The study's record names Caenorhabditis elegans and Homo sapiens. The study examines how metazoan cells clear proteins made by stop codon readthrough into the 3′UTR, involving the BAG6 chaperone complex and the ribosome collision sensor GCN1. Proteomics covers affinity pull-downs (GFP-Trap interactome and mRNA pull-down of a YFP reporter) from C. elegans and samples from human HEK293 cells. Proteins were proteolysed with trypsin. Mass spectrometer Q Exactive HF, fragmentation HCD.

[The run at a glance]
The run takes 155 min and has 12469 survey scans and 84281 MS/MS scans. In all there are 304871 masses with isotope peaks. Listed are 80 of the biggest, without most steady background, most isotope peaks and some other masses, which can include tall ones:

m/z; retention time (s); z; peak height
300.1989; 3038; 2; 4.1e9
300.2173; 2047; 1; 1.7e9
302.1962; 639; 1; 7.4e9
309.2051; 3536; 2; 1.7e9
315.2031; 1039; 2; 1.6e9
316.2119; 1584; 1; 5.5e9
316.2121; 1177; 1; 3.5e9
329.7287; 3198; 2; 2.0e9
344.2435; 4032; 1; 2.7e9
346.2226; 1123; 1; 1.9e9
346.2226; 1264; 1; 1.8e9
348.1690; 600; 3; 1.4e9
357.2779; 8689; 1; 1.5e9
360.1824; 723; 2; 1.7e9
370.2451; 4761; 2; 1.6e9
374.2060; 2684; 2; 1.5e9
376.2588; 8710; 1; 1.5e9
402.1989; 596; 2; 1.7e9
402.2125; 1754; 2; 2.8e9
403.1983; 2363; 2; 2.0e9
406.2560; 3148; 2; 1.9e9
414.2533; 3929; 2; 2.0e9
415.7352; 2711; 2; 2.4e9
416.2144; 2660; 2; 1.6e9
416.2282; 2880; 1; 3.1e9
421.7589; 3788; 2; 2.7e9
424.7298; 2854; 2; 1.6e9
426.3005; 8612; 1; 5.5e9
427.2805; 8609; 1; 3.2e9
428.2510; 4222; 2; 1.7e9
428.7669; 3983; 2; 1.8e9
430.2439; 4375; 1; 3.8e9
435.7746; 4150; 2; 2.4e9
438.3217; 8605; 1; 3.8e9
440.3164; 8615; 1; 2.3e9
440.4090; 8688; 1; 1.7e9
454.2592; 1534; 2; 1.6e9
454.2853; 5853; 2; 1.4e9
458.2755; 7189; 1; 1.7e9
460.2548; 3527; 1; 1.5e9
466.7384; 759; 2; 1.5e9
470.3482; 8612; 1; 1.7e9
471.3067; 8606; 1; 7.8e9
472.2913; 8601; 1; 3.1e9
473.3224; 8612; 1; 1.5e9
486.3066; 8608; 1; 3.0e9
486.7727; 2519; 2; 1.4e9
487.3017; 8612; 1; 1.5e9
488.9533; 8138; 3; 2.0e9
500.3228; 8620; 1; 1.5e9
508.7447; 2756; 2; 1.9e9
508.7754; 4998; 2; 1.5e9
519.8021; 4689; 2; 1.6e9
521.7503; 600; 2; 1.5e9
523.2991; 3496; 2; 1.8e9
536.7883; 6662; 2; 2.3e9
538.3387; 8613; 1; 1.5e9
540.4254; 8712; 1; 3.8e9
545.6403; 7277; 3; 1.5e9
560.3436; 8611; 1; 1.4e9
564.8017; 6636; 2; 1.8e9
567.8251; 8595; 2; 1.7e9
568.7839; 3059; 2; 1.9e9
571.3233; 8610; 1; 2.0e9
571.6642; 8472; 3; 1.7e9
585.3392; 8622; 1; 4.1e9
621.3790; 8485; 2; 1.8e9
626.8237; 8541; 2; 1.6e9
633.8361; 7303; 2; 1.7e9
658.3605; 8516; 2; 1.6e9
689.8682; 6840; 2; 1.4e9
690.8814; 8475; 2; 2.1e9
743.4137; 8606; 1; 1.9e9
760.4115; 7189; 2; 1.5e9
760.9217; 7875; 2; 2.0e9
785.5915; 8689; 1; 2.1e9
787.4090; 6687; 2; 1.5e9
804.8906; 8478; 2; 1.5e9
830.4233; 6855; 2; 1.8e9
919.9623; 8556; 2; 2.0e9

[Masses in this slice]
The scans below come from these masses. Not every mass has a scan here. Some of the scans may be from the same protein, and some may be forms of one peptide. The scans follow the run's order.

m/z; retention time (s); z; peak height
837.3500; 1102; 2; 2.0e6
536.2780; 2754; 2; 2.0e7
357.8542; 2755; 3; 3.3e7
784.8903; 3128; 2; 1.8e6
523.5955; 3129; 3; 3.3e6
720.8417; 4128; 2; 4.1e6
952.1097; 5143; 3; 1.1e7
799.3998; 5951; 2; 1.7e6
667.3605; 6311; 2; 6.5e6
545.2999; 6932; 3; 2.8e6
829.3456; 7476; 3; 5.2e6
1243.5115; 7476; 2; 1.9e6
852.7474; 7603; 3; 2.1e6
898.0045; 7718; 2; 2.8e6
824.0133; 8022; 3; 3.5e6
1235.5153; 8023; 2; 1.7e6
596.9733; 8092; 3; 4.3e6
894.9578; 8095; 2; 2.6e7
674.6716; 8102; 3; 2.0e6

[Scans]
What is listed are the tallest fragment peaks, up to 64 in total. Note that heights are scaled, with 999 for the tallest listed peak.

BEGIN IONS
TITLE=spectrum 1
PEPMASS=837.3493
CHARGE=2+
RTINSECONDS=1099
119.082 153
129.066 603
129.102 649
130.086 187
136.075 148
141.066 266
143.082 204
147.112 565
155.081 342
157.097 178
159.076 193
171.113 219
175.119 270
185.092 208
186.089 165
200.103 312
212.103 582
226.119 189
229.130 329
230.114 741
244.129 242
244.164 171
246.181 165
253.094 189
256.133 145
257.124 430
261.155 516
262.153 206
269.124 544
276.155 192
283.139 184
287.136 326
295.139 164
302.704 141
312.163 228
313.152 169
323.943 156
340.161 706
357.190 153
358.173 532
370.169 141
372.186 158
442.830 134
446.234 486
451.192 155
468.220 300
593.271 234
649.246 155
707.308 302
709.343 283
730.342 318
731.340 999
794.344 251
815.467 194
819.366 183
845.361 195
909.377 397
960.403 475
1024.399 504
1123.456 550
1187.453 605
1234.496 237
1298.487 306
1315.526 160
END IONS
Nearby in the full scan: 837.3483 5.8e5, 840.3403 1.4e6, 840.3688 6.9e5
Suggested sequence: no reliable match

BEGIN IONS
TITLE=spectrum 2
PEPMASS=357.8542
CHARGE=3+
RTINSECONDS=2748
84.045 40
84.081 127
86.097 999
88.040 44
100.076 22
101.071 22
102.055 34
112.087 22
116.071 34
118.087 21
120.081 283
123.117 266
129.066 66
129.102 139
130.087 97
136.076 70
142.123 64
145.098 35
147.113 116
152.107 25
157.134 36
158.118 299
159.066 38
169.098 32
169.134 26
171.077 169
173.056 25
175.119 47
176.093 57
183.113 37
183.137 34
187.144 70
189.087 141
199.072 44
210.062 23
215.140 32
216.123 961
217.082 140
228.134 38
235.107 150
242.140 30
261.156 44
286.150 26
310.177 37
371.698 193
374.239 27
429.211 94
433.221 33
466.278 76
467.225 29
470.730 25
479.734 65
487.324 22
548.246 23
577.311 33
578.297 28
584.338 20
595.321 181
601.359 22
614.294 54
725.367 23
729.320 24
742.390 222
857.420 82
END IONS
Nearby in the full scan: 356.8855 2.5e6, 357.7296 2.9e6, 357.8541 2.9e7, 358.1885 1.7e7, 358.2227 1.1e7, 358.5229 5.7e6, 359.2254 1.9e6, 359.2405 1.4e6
Suggested sequence: LTDFERYK (99%)
Source protein: Large ribosomal subunit protein eL14 (rpl-14, Q9XVE9)
Fragment assignments:
147.113,y1 +K
310.177,y2 +Y
466.278,y3 +R
595.321,y4 +E
742.390,y5 +F
371.698,y5 2+
857.420,y6 +D
429.211,y6 2+
479.734,y7 2+ +T
215.140,b2 +LT
129.102,y1-H2O
130.087,y1-NH3
577.311,y4-H2O
578.297,y4-NH3
725.367,y5-NH3
470.730,y7-H2O 2+
187.144,a2
189.087,int TD-CO
199.072,int TD-H2O
217.082,int TD
286.150,int ER
433.221,int FER
548.246,int DFER
84.045,Imm-E-H2O
84.081,Imm-K-NH3
86.097,Imm-L/I
88.040,Imm-D
102.055,Imm-E
112.087,Imm-R-NH3
120.081,Imm-F
136.076,Imm-Y

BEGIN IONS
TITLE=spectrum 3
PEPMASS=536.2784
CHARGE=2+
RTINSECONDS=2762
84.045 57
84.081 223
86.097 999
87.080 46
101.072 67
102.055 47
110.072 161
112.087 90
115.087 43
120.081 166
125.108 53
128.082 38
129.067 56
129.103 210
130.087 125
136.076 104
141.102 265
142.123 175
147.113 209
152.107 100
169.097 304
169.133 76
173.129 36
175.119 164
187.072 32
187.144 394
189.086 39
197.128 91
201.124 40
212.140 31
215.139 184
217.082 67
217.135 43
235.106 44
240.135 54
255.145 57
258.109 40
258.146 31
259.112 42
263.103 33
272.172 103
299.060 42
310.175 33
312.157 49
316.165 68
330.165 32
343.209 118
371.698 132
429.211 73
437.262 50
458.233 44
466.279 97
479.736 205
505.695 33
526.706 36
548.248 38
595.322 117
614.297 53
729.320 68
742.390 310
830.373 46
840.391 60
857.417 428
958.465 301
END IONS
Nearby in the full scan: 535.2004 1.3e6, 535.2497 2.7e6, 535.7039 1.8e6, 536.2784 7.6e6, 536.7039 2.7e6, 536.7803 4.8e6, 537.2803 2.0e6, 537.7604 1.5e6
The same neutral mass as scan 2, at another charge and at about the same time. The peaks in common include that scan's y2, y3, y4, y5, y5 2+, y6, y6 2+ and y7 2+.
Suggested sequence: LTDFERYK (99%)
Source protein: Large ribosomal subunit protein eL14 (rpl-14, Q9XVE9)
Fragment assignments:
147.113,y1 +K
310.175,y2 +Y
466.279,y3 +R
595.322,y4 +E
742.390,y5 +F
371.698,y5 2+
857.417,y6 +D
429.211,y6 2+
958.465,y7 +T
479.736,y7 2+
215.139,b2 +LT
330.165,b3 +D
129.103,y1-H2O
130.087,y1-NH3
840.391,y6-NH3
197.128,b2-H2O
312.157,b3-H2O
187.144,a2
189.086,int TD-CO
217.082,int TD
235.106,int DF-CO
263.103,int DF
548.248,int DFER
84.045,Imm-E-H2O
84.081,Imm-K-NH3
86.097,Imm-L/I
102.055,Imm-E
112.087,Imm-R-NH3
120.081,Imm-F
136.076,Imm-Y

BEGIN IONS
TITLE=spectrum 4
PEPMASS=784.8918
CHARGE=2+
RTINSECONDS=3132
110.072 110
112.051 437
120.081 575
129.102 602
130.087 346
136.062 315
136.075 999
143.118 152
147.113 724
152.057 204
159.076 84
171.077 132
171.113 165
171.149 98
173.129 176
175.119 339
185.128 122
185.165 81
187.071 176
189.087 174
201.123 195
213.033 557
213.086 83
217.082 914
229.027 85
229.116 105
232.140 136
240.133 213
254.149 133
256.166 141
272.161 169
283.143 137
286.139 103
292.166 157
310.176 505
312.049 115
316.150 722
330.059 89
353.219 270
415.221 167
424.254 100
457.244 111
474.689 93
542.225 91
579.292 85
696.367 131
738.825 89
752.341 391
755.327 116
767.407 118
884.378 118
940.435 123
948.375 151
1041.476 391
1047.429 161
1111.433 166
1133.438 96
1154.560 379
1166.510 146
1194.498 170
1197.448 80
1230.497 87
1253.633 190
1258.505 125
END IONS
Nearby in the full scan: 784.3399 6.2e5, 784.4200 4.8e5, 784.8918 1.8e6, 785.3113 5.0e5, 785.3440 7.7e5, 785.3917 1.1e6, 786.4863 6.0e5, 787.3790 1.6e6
Suggested sequence: SEVVITEDEEYKK (95%)
Source protein: Acetyl-CoA C-acetyltransferase (CELE_T02G5.7, Q22101)
Fragment assignments:
147.113,y1 +K
696.367,y5
940.435,y7 +ED
1041.476,y8 +T
1154.560,y9 +I
1253.633,y10 +V
217.082,b2 +SE
316.150,b3 +V
415.221,b4 +V
129.102,y1-H2O
130.087,y1-NH3
189.087,a2
136.075,Imm-Y
Apparently also in the isolation window: M[+15.9949]EAAREDEYFYK [z=2] - y2 310.176, y3 457.244, b8 948.375, b9 1111.433, b10 1258.505

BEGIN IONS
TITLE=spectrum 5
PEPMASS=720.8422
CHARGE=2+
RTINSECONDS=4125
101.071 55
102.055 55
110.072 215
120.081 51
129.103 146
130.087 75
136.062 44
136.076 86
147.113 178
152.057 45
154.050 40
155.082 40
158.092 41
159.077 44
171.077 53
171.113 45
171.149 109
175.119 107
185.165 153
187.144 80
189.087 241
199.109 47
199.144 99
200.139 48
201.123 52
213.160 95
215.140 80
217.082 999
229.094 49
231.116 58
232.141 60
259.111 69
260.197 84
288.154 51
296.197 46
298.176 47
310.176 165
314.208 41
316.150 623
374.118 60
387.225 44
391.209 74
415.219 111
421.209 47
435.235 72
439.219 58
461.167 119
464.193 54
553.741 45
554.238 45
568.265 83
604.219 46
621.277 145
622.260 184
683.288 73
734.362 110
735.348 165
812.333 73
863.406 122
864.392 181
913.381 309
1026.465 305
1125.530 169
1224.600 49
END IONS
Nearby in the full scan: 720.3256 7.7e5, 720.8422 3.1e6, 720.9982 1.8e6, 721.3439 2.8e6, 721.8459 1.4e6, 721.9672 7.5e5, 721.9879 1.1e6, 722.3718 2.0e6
Relative to scan 4, the neutral mass is about 128.10 Da lighter. The peaks in common include scan 4's b2, b3, b4 and y1. Shifted by that mass: that scan's y5 to 568.265 (y4 here), y7 to 812.333 (y6 here), y8 to 913.381 (y7 here), y9 to 1026.465 (y8 here), y10 to 1125.530 (y9 here).
Suggested sequence: SEVVITEDEEYK (99%)
Source protein: Acetyl-CoA C-acetyltransferase (CELE_T02G5.7, Q22101)
Fragment assignments:
147.113,y1 +K
310.176,y2 +Y
439.219,y3 +E
568.265,y4 +E
683.288,y5 +D
812.333,y6 +E
913.381,y7 +T
1026.465,y8 +I
1125.530,y9 +V
1224.600,y10 +V
217.082,b2 +SE
316.150,b3 +V
415.219,b4 +V
129.103,y1-H2O
130.087,y1-NH3
421.209,y3-H2O
189.087,a2
288.154,a3
387.225,a4
171.149,int VV-CO
185.165,int VI-CO
187.144,int IT-CO
199.144,int VV
213.160,int VI
215.140,int IT
296.197,int VIT-H2O
314.208,int VIT
374.118,int EDE
102.055,Imm-E
136.076,Imm-Y

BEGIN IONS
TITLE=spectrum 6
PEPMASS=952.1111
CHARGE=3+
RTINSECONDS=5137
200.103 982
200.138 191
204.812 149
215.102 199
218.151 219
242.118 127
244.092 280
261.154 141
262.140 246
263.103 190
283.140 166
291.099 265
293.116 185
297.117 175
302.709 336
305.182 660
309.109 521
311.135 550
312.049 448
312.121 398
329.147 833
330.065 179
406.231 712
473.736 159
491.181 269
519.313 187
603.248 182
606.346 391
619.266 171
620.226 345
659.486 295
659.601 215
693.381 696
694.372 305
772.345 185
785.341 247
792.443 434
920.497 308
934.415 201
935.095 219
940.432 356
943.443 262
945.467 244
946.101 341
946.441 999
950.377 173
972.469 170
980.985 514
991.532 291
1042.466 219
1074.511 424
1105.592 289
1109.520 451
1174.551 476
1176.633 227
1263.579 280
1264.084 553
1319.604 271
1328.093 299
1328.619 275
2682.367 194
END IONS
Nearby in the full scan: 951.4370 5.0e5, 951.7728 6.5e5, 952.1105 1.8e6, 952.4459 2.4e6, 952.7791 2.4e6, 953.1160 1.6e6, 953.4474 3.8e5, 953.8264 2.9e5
Suggested sequence: not identified

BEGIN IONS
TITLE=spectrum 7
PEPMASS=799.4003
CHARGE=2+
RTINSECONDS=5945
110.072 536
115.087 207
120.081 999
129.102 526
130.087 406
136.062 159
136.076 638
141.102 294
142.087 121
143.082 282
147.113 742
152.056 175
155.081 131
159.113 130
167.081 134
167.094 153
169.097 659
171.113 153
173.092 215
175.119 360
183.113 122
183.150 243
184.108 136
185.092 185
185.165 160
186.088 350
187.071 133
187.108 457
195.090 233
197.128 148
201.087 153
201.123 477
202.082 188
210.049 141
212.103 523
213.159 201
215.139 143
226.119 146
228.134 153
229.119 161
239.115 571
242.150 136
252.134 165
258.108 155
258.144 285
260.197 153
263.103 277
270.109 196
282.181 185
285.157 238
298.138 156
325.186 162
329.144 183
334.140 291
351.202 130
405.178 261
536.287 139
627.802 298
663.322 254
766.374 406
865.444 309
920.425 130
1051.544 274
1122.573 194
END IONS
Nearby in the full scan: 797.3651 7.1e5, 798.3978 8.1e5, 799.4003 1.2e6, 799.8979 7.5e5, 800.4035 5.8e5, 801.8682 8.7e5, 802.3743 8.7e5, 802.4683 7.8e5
Suggested sequence: AAFDAAK[+58.0055]VTENFQK (75%); alternatively another sequence or form (25%)
Source protein: Large ribosomal subunit protein eL14 (rpl-14, Q9XVE9), if the peptide is right
Fragment assignments:
147.113,y1 +K
536.287,y4 +NFQ
766.374,y6 +TE
865.444,y7 +V
1051.544,y8 +K[+58.0055]
1122.573,y9 +A
143.082,b2 +AA
405.178,b4 +FD
129.102,y1-H2O
130.087,y1-NH3
258.144,y2-NH3
115.087,a2
258.108,int DAA
334.140,int AFD
120.081,Imm-F

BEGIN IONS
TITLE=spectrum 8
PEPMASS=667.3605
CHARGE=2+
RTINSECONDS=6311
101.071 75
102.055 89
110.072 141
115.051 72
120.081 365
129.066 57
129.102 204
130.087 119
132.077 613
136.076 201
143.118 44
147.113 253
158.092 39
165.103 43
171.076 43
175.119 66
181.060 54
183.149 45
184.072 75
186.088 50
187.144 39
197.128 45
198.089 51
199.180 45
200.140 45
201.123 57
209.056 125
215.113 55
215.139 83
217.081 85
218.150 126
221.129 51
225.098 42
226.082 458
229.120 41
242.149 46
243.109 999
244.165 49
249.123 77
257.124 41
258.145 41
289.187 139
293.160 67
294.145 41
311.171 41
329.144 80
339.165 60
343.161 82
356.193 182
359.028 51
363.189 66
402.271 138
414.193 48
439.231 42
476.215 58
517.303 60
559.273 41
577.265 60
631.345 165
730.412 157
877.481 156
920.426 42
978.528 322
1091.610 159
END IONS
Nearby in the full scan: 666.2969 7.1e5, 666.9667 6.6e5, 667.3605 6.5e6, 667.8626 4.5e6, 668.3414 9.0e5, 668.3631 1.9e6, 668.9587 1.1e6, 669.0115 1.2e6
Suggested sequence: NQITFVNDLAAK (99%)
Source protein: Malate dehydrogenase (CELE_VF13D12L.3, G5EDW8)
Fragment assignments:
147.113,y1 +K
218.150,y2 +A
289.187,y3 +A
402.271,y4 +L
517.303,y5 +D
631.345,y6 +N
730.412,y7 +V
877.481,y8 +F
978.528,y9 +T
1091.610,y10 +I
243.109,b2 +NQ
356.193,b3 +I
129.102,y1-H2O
130.087,y1-NH3
200.140,y2-H2O
201.123,y2-NH3
225.098,b2-H2O
226.082,b2-NH3
339.165,b3-NH3
439.231,b4-H2O
215.113,a2
187.144,int IT-CO
197.128,int IT-H2O
215.139,int IT
221.129,int TF-CO
229.120,int DL
242.149,int QI
249.123,int TF
329.144,int VND
343.161,int NDL
476.215,int FVND
101.071,Imm-Q
120.081,Imm-F

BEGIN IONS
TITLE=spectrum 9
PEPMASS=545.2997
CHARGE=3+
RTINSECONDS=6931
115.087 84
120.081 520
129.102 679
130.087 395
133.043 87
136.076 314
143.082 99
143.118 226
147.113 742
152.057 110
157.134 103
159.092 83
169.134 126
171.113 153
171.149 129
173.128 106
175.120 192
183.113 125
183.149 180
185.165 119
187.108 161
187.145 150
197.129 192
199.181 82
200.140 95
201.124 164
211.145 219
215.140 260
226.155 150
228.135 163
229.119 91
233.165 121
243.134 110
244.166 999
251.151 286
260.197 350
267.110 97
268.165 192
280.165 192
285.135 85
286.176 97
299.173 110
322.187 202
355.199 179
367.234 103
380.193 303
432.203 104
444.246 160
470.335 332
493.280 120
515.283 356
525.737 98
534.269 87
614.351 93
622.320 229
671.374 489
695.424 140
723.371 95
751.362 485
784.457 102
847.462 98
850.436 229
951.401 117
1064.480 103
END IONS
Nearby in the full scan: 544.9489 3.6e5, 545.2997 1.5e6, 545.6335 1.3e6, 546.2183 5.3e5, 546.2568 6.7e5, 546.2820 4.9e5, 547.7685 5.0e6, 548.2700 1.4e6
Suggested sequence: IHELEEVLGVAAEPK (99%)
Source protein: Casc1_N domain-containing protein (CELE_M01G5.1, O76686)
Fragment assignments:
147.113,y1 +K
244.166,y2 +P
187.108,y3 2+ +E
444.246,y4 +A
515.283,y5 +A
614.351,y6 +V
671.374,y7 +G
784.457,y8 +L
251.151,b2 +IH
380.193,b3 +E
493.280,b4 +L
622.320,b5 +E
751.362,b6 +E
850.436,b7 +V
129.102,y1-H2O
130.087,y1-NH3
226.155,y2-H2O
355.199,y3-H2O
723.371,a6
115.087,int AA-CO
143.082,int AA
143.118,int LG-CO
171.113,int LG
201.124,int EV-CO
215.140,int EL-CO
228.135,int GVA
229.119,int EV
243.134,int EL
267.110,int HE
299.173,int GVAA

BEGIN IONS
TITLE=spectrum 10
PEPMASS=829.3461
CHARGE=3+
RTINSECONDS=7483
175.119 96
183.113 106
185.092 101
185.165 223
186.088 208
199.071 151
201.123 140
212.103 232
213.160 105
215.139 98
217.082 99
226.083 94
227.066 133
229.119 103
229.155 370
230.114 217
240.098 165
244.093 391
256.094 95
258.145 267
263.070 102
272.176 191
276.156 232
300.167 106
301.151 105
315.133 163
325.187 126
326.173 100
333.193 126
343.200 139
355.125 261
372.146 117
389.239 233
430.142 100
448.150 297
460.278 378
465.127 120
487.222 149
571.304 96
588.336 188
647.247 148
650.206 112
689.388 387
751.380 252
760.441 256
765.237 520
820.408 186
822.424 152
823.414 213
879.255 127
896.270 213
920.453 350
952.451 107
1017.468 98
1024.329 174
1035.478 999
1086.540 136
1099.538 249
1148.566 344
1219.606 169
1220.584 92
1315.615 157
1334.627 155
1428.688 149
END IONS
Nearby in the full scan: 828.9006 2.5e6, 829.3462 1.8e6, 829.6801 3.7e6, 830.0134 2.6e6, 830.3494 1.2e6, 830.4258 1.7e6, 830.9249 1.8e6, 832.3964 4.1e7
Suggested sequence: NADM[+15.9949]SDDMQQDAIDC[+57.0215]ATQALEK (99%)
Source protein: Dynein light chain 1, cytoplasmic (dlc-1, Q22799)
Fragment assignments:
276.156,y2 +EK
389.239,y3 +L
460.278,y4 +A
588.336,y5 +Q
689.388,y6 +T
920.453,y8 +C[+57.0215]A
1035.478,y9 +D
1148.566,y10 +I
1219.606,y11 +A
1334.627,y12 +D
186.088,b2 +NA
448.150,b4 +DM[+15.9949]
650.206,b6 +SD
765.237,b7 +D
896.270,b8 +M
1024.329,b9 +Q
258.145,y2-H2O
571.304,y5-NH3
1017.468,y9-H2O
430.142,b4-H2O
879.255,b8-NH3
201.123,int ID-CO
212.103,int TQ-H2O
229.119,int ID
230.114,int TQ
244.093,int QD
263.070,int DM[+15.9949]
301.151,int ATQ
315.133,int QDA
465.127,int DM[+15.9949]SD

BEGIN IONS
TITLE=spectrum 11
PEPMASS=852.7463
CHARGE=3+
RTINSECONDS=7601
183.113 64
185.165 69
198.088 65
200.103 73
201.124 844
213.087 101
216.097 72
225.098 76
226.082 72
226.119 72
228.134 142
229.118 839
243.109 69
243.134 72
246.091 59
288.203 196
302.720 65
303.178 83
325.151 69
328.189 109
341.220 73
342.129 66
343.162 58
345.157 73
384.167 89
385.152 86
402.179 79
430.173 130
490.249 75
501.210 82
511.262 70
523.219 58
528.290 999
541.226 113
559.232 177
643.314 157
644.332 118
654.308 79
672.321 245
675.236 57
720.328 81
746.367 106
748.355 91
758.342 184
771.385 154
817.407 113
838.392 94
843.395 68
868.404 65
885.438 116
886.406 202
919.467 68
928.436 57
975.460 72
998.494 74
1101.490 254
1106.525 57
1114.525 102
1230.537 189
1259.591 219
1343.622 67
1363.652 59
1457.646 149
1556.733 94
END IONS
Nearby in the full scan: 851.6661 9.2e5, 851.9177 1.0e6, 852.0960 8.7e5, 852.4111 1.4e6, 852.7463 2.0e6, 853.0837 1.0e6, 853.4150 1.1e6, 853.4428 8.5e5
Suggested sequence: DLVPGSTSEIVNLESQQDDPQQR as its M+1 isotope (99%)
Source protein: UDP-glucuronate decarboxylase (sqv-1, G5EF65)
Fragment assignments:
303.178,y2 +QR
528.290,y4 +PQ
643.314,y5 +D
758.342,y6 +D
1101.490,y9 +SQQ
1230.537,y10 +E
1343.622,y11 +L
672.321,y11 2+
1457.646,y12 +N
1556.733,y13 +V
1114.525,y20 2+
229.118,b2 +DL
328.189,b3 +V
886.406,b9
511.262,y4-NH3
720.328,y12-H2O 2+
868.404,b9-H2O
201.124,a2
198.088,int SQ-H2O
213.087,int DP
216.097,int SQ
226.119,int PQ
228.134,int NL
243.134,int EI
343.162,int PGST
559.232,int PGSTSE

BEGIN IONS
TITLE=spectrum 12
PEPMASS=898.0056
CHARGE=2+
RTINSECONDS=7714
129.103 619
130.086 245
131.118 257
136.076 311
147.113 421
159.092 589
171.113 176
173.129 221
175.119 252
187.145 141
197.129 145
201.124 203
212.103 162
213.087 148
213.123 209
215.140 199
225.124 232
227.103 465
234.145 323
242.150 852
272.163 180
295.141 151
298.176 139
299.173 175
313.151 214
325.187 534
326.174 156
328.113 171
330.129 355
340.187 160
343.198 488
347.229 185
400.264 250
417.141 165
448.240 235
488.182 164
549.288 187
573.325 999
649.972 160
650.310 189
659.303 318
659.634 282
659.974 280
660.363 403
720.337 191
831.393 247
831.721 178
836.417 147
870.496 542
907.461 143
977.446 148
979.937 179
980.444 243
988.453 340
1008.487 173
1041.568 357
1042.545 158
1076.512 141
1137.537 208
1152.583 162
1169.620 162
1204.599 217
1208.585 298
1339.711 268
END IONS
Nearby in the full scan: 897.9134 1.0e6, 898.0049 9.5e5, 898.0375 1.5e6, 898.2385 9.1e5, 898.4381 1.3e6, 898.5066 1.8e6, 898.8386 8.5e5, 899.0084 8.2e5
Suggested sequence: IQTLGLQGNPLSPEISK (99%)
Source protein: poly(A)-specific ribonuclease (ccr-4, Q9U1P4)
Fragment assignments:
147.113,y1 +K
234.145,y2 +S
347.229,y3 +I
573.325,y5 +PE
660.363,y6 +S
870.496,y8 +PL
1041.568,y10 +GN
1169.620,y11 +Q
1339.711,y13 +GL
242.150,b2 +IQ
343.198,b3 +T
129.103,y1-H2O
130.086,y1-NH3
1152.583,y11-NH3
225.124,b2-NH3
325.187,b3-H2O
326.174,b3-NH3
272.163,int TLG
298.176,int PLS
299.173,int GLQ
340.187,int PEI

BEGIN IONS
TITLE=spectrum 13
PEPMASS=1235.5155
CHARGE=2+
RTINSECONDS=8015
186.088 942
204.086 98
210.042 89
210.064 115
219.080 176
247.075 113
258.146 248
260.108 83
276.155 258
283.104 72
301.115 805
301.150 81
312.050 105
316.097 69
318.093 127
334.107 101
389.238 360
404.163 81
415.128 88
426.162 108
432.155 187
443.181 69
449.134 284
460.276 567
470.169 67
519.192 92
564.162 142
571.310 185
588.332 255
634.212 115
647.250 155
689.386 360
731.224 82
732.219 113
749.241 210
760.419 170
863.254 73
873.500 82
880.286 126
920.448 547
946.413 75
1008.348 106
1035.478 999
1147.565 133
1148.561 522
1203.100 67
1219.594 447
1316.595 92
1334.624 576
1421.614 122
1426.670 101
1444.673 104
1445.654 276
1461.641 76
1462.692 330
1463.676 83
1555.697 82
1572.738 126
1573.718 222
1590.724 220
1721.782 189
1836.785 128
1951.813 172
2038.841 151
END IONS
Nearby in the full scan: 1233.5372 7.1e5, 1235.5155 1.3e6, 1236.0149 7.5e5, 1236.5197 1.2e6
Compared with scan 10, this peptide measures about 16.00 Da lighter. Shared peaks include scan 10's y4, y5, y6, y8, y9, y10, y11 and y12. Shifted by that mass: that scan's b4 to 432.155, b6 to 634.212, b7 to 749.241, b8 to 880.286, b9 to 1008.348.
Suggested sequence: NADMSDDMQQDAIDC[+57.0215]ATQALEK (99%)
Source protein: Dynein light chain 1, cytoplasmic (dlc-1, Q22799)
Fragment assignments:
276.155,y2 +EK
389.238,y3 +L
460.276,y4 +A
588.332,y5 +Q
689.386,y6 +T
760.419,y7 +A
920.448,y8 +C[+57.0215]
1035.478,y9 +D
1148.561,y10 +I
1219.594,y11 +A
1334.624,y12 +D
1462.692,y13 +Q
1590.724,y14 +Q
1721.782,y15 +M
1836.785,y16 +D
1951.813,y17 +D
2038.841,y18 +S
186.088,b2 +NA
301.115,b3 +D
432.155,b4 +M
519.192,b5 +S
634.212,b6 +D
749.241,b7 +D
880.286,b8 +M
1008.348,b9 +Q
258.146,y2-H2O
571.310,y5-NH3
1316.595,y12-H2O
1444.673,y13-H2O
1445.654,y13-NH3
1572.738,y14-H2O
1573.718,y14-NH3
283.104,b3-H2O
415.128,b4-NH3
731.224,b7-H2O
732.219,b7-NH3
863.254,b8-NH3
219.080,int MS
247.075,int DM
260.108,int MQ
301.150,int ATQ
316.097,int DMS-H2O
318.093,int SDD
334.107,int DMS
449.134,int DMSD

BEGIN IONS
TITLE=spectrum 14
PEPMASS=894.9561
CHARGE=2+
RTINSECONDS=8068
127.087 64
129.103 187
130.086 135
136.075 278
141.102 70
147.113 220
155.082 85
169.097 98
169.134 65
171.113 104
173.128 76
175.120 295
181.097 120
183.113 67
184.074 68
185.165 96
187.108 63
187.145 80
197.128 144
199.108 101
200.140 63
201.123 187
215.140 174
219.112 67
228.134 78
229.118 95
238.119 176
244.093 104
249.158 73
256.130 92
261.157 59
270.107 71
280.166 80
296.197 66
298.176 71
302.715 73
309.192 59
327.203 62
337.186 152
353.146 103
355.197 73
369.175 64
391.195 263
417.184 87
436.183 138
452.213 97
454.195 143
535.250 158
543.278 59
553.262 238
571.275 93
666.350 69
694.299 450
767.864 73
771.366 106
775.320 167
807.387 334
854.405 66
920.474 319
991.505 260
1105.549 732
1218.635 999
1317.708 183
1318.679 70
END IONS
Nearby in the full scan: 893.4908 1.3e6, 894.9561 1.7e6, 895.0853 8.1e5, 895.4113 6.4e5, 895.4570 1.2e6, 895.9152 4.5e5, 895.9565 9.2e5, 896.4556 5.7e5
Suggested sequence: TDGPTVINALISTDSER (99%)
Source protein: 2-hydroxyacyl-CoA lyase (hacl-1, Q17474)
Fragment assignments:
175.120,y1 +R
391.195,y3 +SE
694.299,y6 +STD
807.387,y7 +I
920.474,y8 +L
991.505,y9 +A
1105.549,y10 +N
1218.635,y11 +I
1317.708,y12 +V
571.275,b6
353.146,b4-H2O
454.195,b5-H2O
553.262,b6-H2O
666.350,b7-H2O
543.278,a6
127.087,int GP-CO
155.082,int GP
171.113,int PT-CO
173.128,int TV-CO
181.097,int PT-H2O
183.113,int TV-H2O
199.108,int PT
200.140,int IN-CO
201.123,int TV
228.134,int IN
238.119,int GPT-H2O
256.130,int GPT
280.166,int PTV-H2O
298.176,int PTV
327.203,int VIN
355.197,int GPTV

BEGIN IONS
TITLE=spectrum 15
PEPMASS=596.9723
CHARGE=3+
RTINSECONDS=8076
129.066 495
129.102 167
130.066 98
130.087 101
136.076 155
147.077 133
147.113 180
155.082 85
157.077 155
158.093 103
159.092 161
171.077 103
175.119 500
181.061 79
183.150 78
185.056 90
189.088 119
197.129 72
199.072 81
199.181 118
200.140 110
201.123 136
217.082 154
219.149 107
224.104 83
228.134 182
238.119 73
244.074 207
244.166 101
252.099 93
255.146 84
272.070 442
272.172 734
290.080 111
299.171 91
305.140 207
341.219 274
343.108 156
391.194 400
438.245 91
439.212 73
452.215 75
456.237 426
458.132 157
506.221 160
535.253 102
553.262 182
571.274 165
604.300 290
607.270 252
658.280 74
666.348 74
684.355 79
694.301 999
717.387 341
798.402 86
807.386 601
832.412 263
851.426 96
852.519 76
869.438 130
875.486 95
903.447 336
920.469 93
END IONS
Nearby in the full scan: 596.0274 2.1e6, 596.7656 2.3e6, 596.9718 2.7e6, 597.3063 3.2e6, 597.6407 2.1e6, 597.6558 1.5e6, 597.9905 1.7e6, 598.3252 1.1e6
The same neutral mass as scan 14, at another charge and at about the same time. The peaks in common include scan 14's b6, y1, y3, y6, y7 and y8.
Suggested sequence: TDGPTVINALISTDSER (99%)
Source protein: 2-hydroxyacyl-CoA lyase (hacl-1, Q17474)
Fragment assignments:
175.119,y1 +R
391.194,y3 +SE
506.221,y4 +D
607.270,y5 +T
694.301,y6 +S
807.386,y7 +I
920.469,y8 +L
217.082,b2 +TD
571.274,b6
684.355,b7 +I
798.402,b8 +N
869.438,b9 +A
158.093,y1-NH3
903.447,y8-NH3
199.072,b2-H2O
553.262,b6-H2O
666.348,b7-H2O
851.426,b9-H2O
189.088,a2
299.171,int INA

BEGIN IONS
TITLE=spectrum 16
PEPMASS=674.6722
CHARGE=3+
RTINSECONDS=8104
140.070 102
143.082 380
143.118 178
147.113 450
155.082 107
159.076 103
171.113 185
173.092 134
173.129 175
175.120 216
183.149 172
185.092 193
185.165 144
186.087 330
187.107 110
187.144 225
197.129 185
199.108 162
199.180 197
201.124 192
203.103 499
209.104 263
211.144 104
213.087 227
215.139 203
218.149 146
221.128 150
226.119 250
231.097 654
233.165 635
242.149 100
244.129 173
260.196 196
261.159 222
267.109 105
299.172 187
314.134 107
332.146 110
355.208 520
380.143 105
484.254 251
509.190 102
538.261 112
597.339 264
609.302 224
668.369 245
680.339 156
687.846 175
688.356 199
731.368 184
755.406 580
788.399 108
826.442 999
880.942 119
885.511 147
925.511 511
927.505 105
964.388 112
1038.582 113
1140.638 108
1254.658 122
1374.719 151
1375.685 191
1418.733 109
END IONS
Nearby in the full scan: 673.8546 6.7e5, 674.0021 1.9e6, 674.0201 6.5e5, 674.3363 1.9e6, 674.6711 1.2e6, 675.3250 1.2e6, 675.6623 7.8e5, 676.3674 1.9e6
Suggested sequence: AATETEYDTLVASALEHAK as its M+2 isotope (99%)
Source protein: Casc1_N domain-containing protein (CELE_M01G5.1, O76686)
Fragment assignments:
147.113,y1 +K
218.149,y2 +A
355.208,y3 +H
484.254,y4 +E
597.339,y5 +L
299.172,y5 2+
668.369,y6 +A
755.406,y7 +S
826.442,y8 +A
925.511,y9 +V
1038.582,y10 +L
1254.658,y12 +DT
143.082,b2 +AA
244.129,b3 +T
201.124,y2-NH3
226.119,b3-H2O
964.388,b9-H2O
314.134,int TET-H2O
332.146,int TET
380.143,int YDT
509.190,int TEYD

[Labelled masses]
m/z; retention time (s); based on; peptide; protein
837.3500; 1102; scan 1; unknown; -
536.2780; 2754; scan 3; LTDFERYK; rpl-14
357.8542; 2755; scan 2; LTDFERYK; rpl-14
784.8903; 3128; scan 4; SEVVITEDEEYKK; Acetyl-CoA C-acetyltransferase (Q22101)
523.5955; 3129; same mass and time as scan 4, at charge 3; SEVVITEDEEYKK; Acetyl-CoA C-acetyltransferase (Q22101)
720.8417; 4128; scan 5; SEVVITEDEEYK; Acetyl-CoA C-acetyltransferase (Q22101)
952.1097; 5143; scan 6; unknown; -
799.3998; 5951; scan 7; AAFDAAK[+58.0055]VTENFQK (uncertain); rpl-14, if the peptide is right
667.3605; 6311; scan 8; NQITFVNDLAAK; Malate dehydrogenase (G5EDW8)
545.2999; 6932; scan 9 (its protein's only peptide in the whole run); IHELEEVLGVAAEPK; Casc1_N domain-containing protein (O76686) (rests on one peptide)
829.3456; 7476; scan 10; NADM[+15.9949]SDDMQQDAIDC[+57.0215]ATQALEK; dlc-1
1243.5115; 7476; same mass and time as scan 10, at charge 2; NADM[+15.9949]SDDMQQDAIDC[+57.0215]ATQALEK; dlc-1
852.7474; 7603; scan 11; DLVPGSTSEIVNLESQQDDPQQR as its M+1 isotope; sqv-1
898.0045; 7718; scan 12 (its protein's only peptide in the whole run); IQTLGLQGNPLSPEISK; ccr-4 (rests on one peptide)
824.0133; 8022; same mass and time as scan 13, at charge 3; NADMSDDMQQDAIDC[+57.0215]ATQALEK; dlc-1
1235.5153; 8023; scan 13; NADMSDDMQQDAIDC[+57.0215]ATQALEK; dlc-1
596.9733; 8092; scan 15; TDGPTVINALISTDSER; hacl-1
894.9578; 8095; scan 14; TDGPTVINALISTDSER; hacl-1
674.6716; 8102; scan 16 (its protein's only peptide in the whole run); AATETEYDTLVASALEHAK as its M+2 isotope; Casc1_N domain-containing protein (O76686) (rests on one peptide)

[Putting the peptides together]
- Scans 4 and 5: 2 peptides of Acetyl-CoA C-acetyltransferase (CELE_T02G5.7, Q22101). These scans cover residues 209-221 of its 390 residues.
- Scans 9 and 16: 2 peptides of Casc1_N domain-containing protein (CELE_M01G5.1, O76686). These scans cover residues 184-198 and 278-296 of its 891 residues.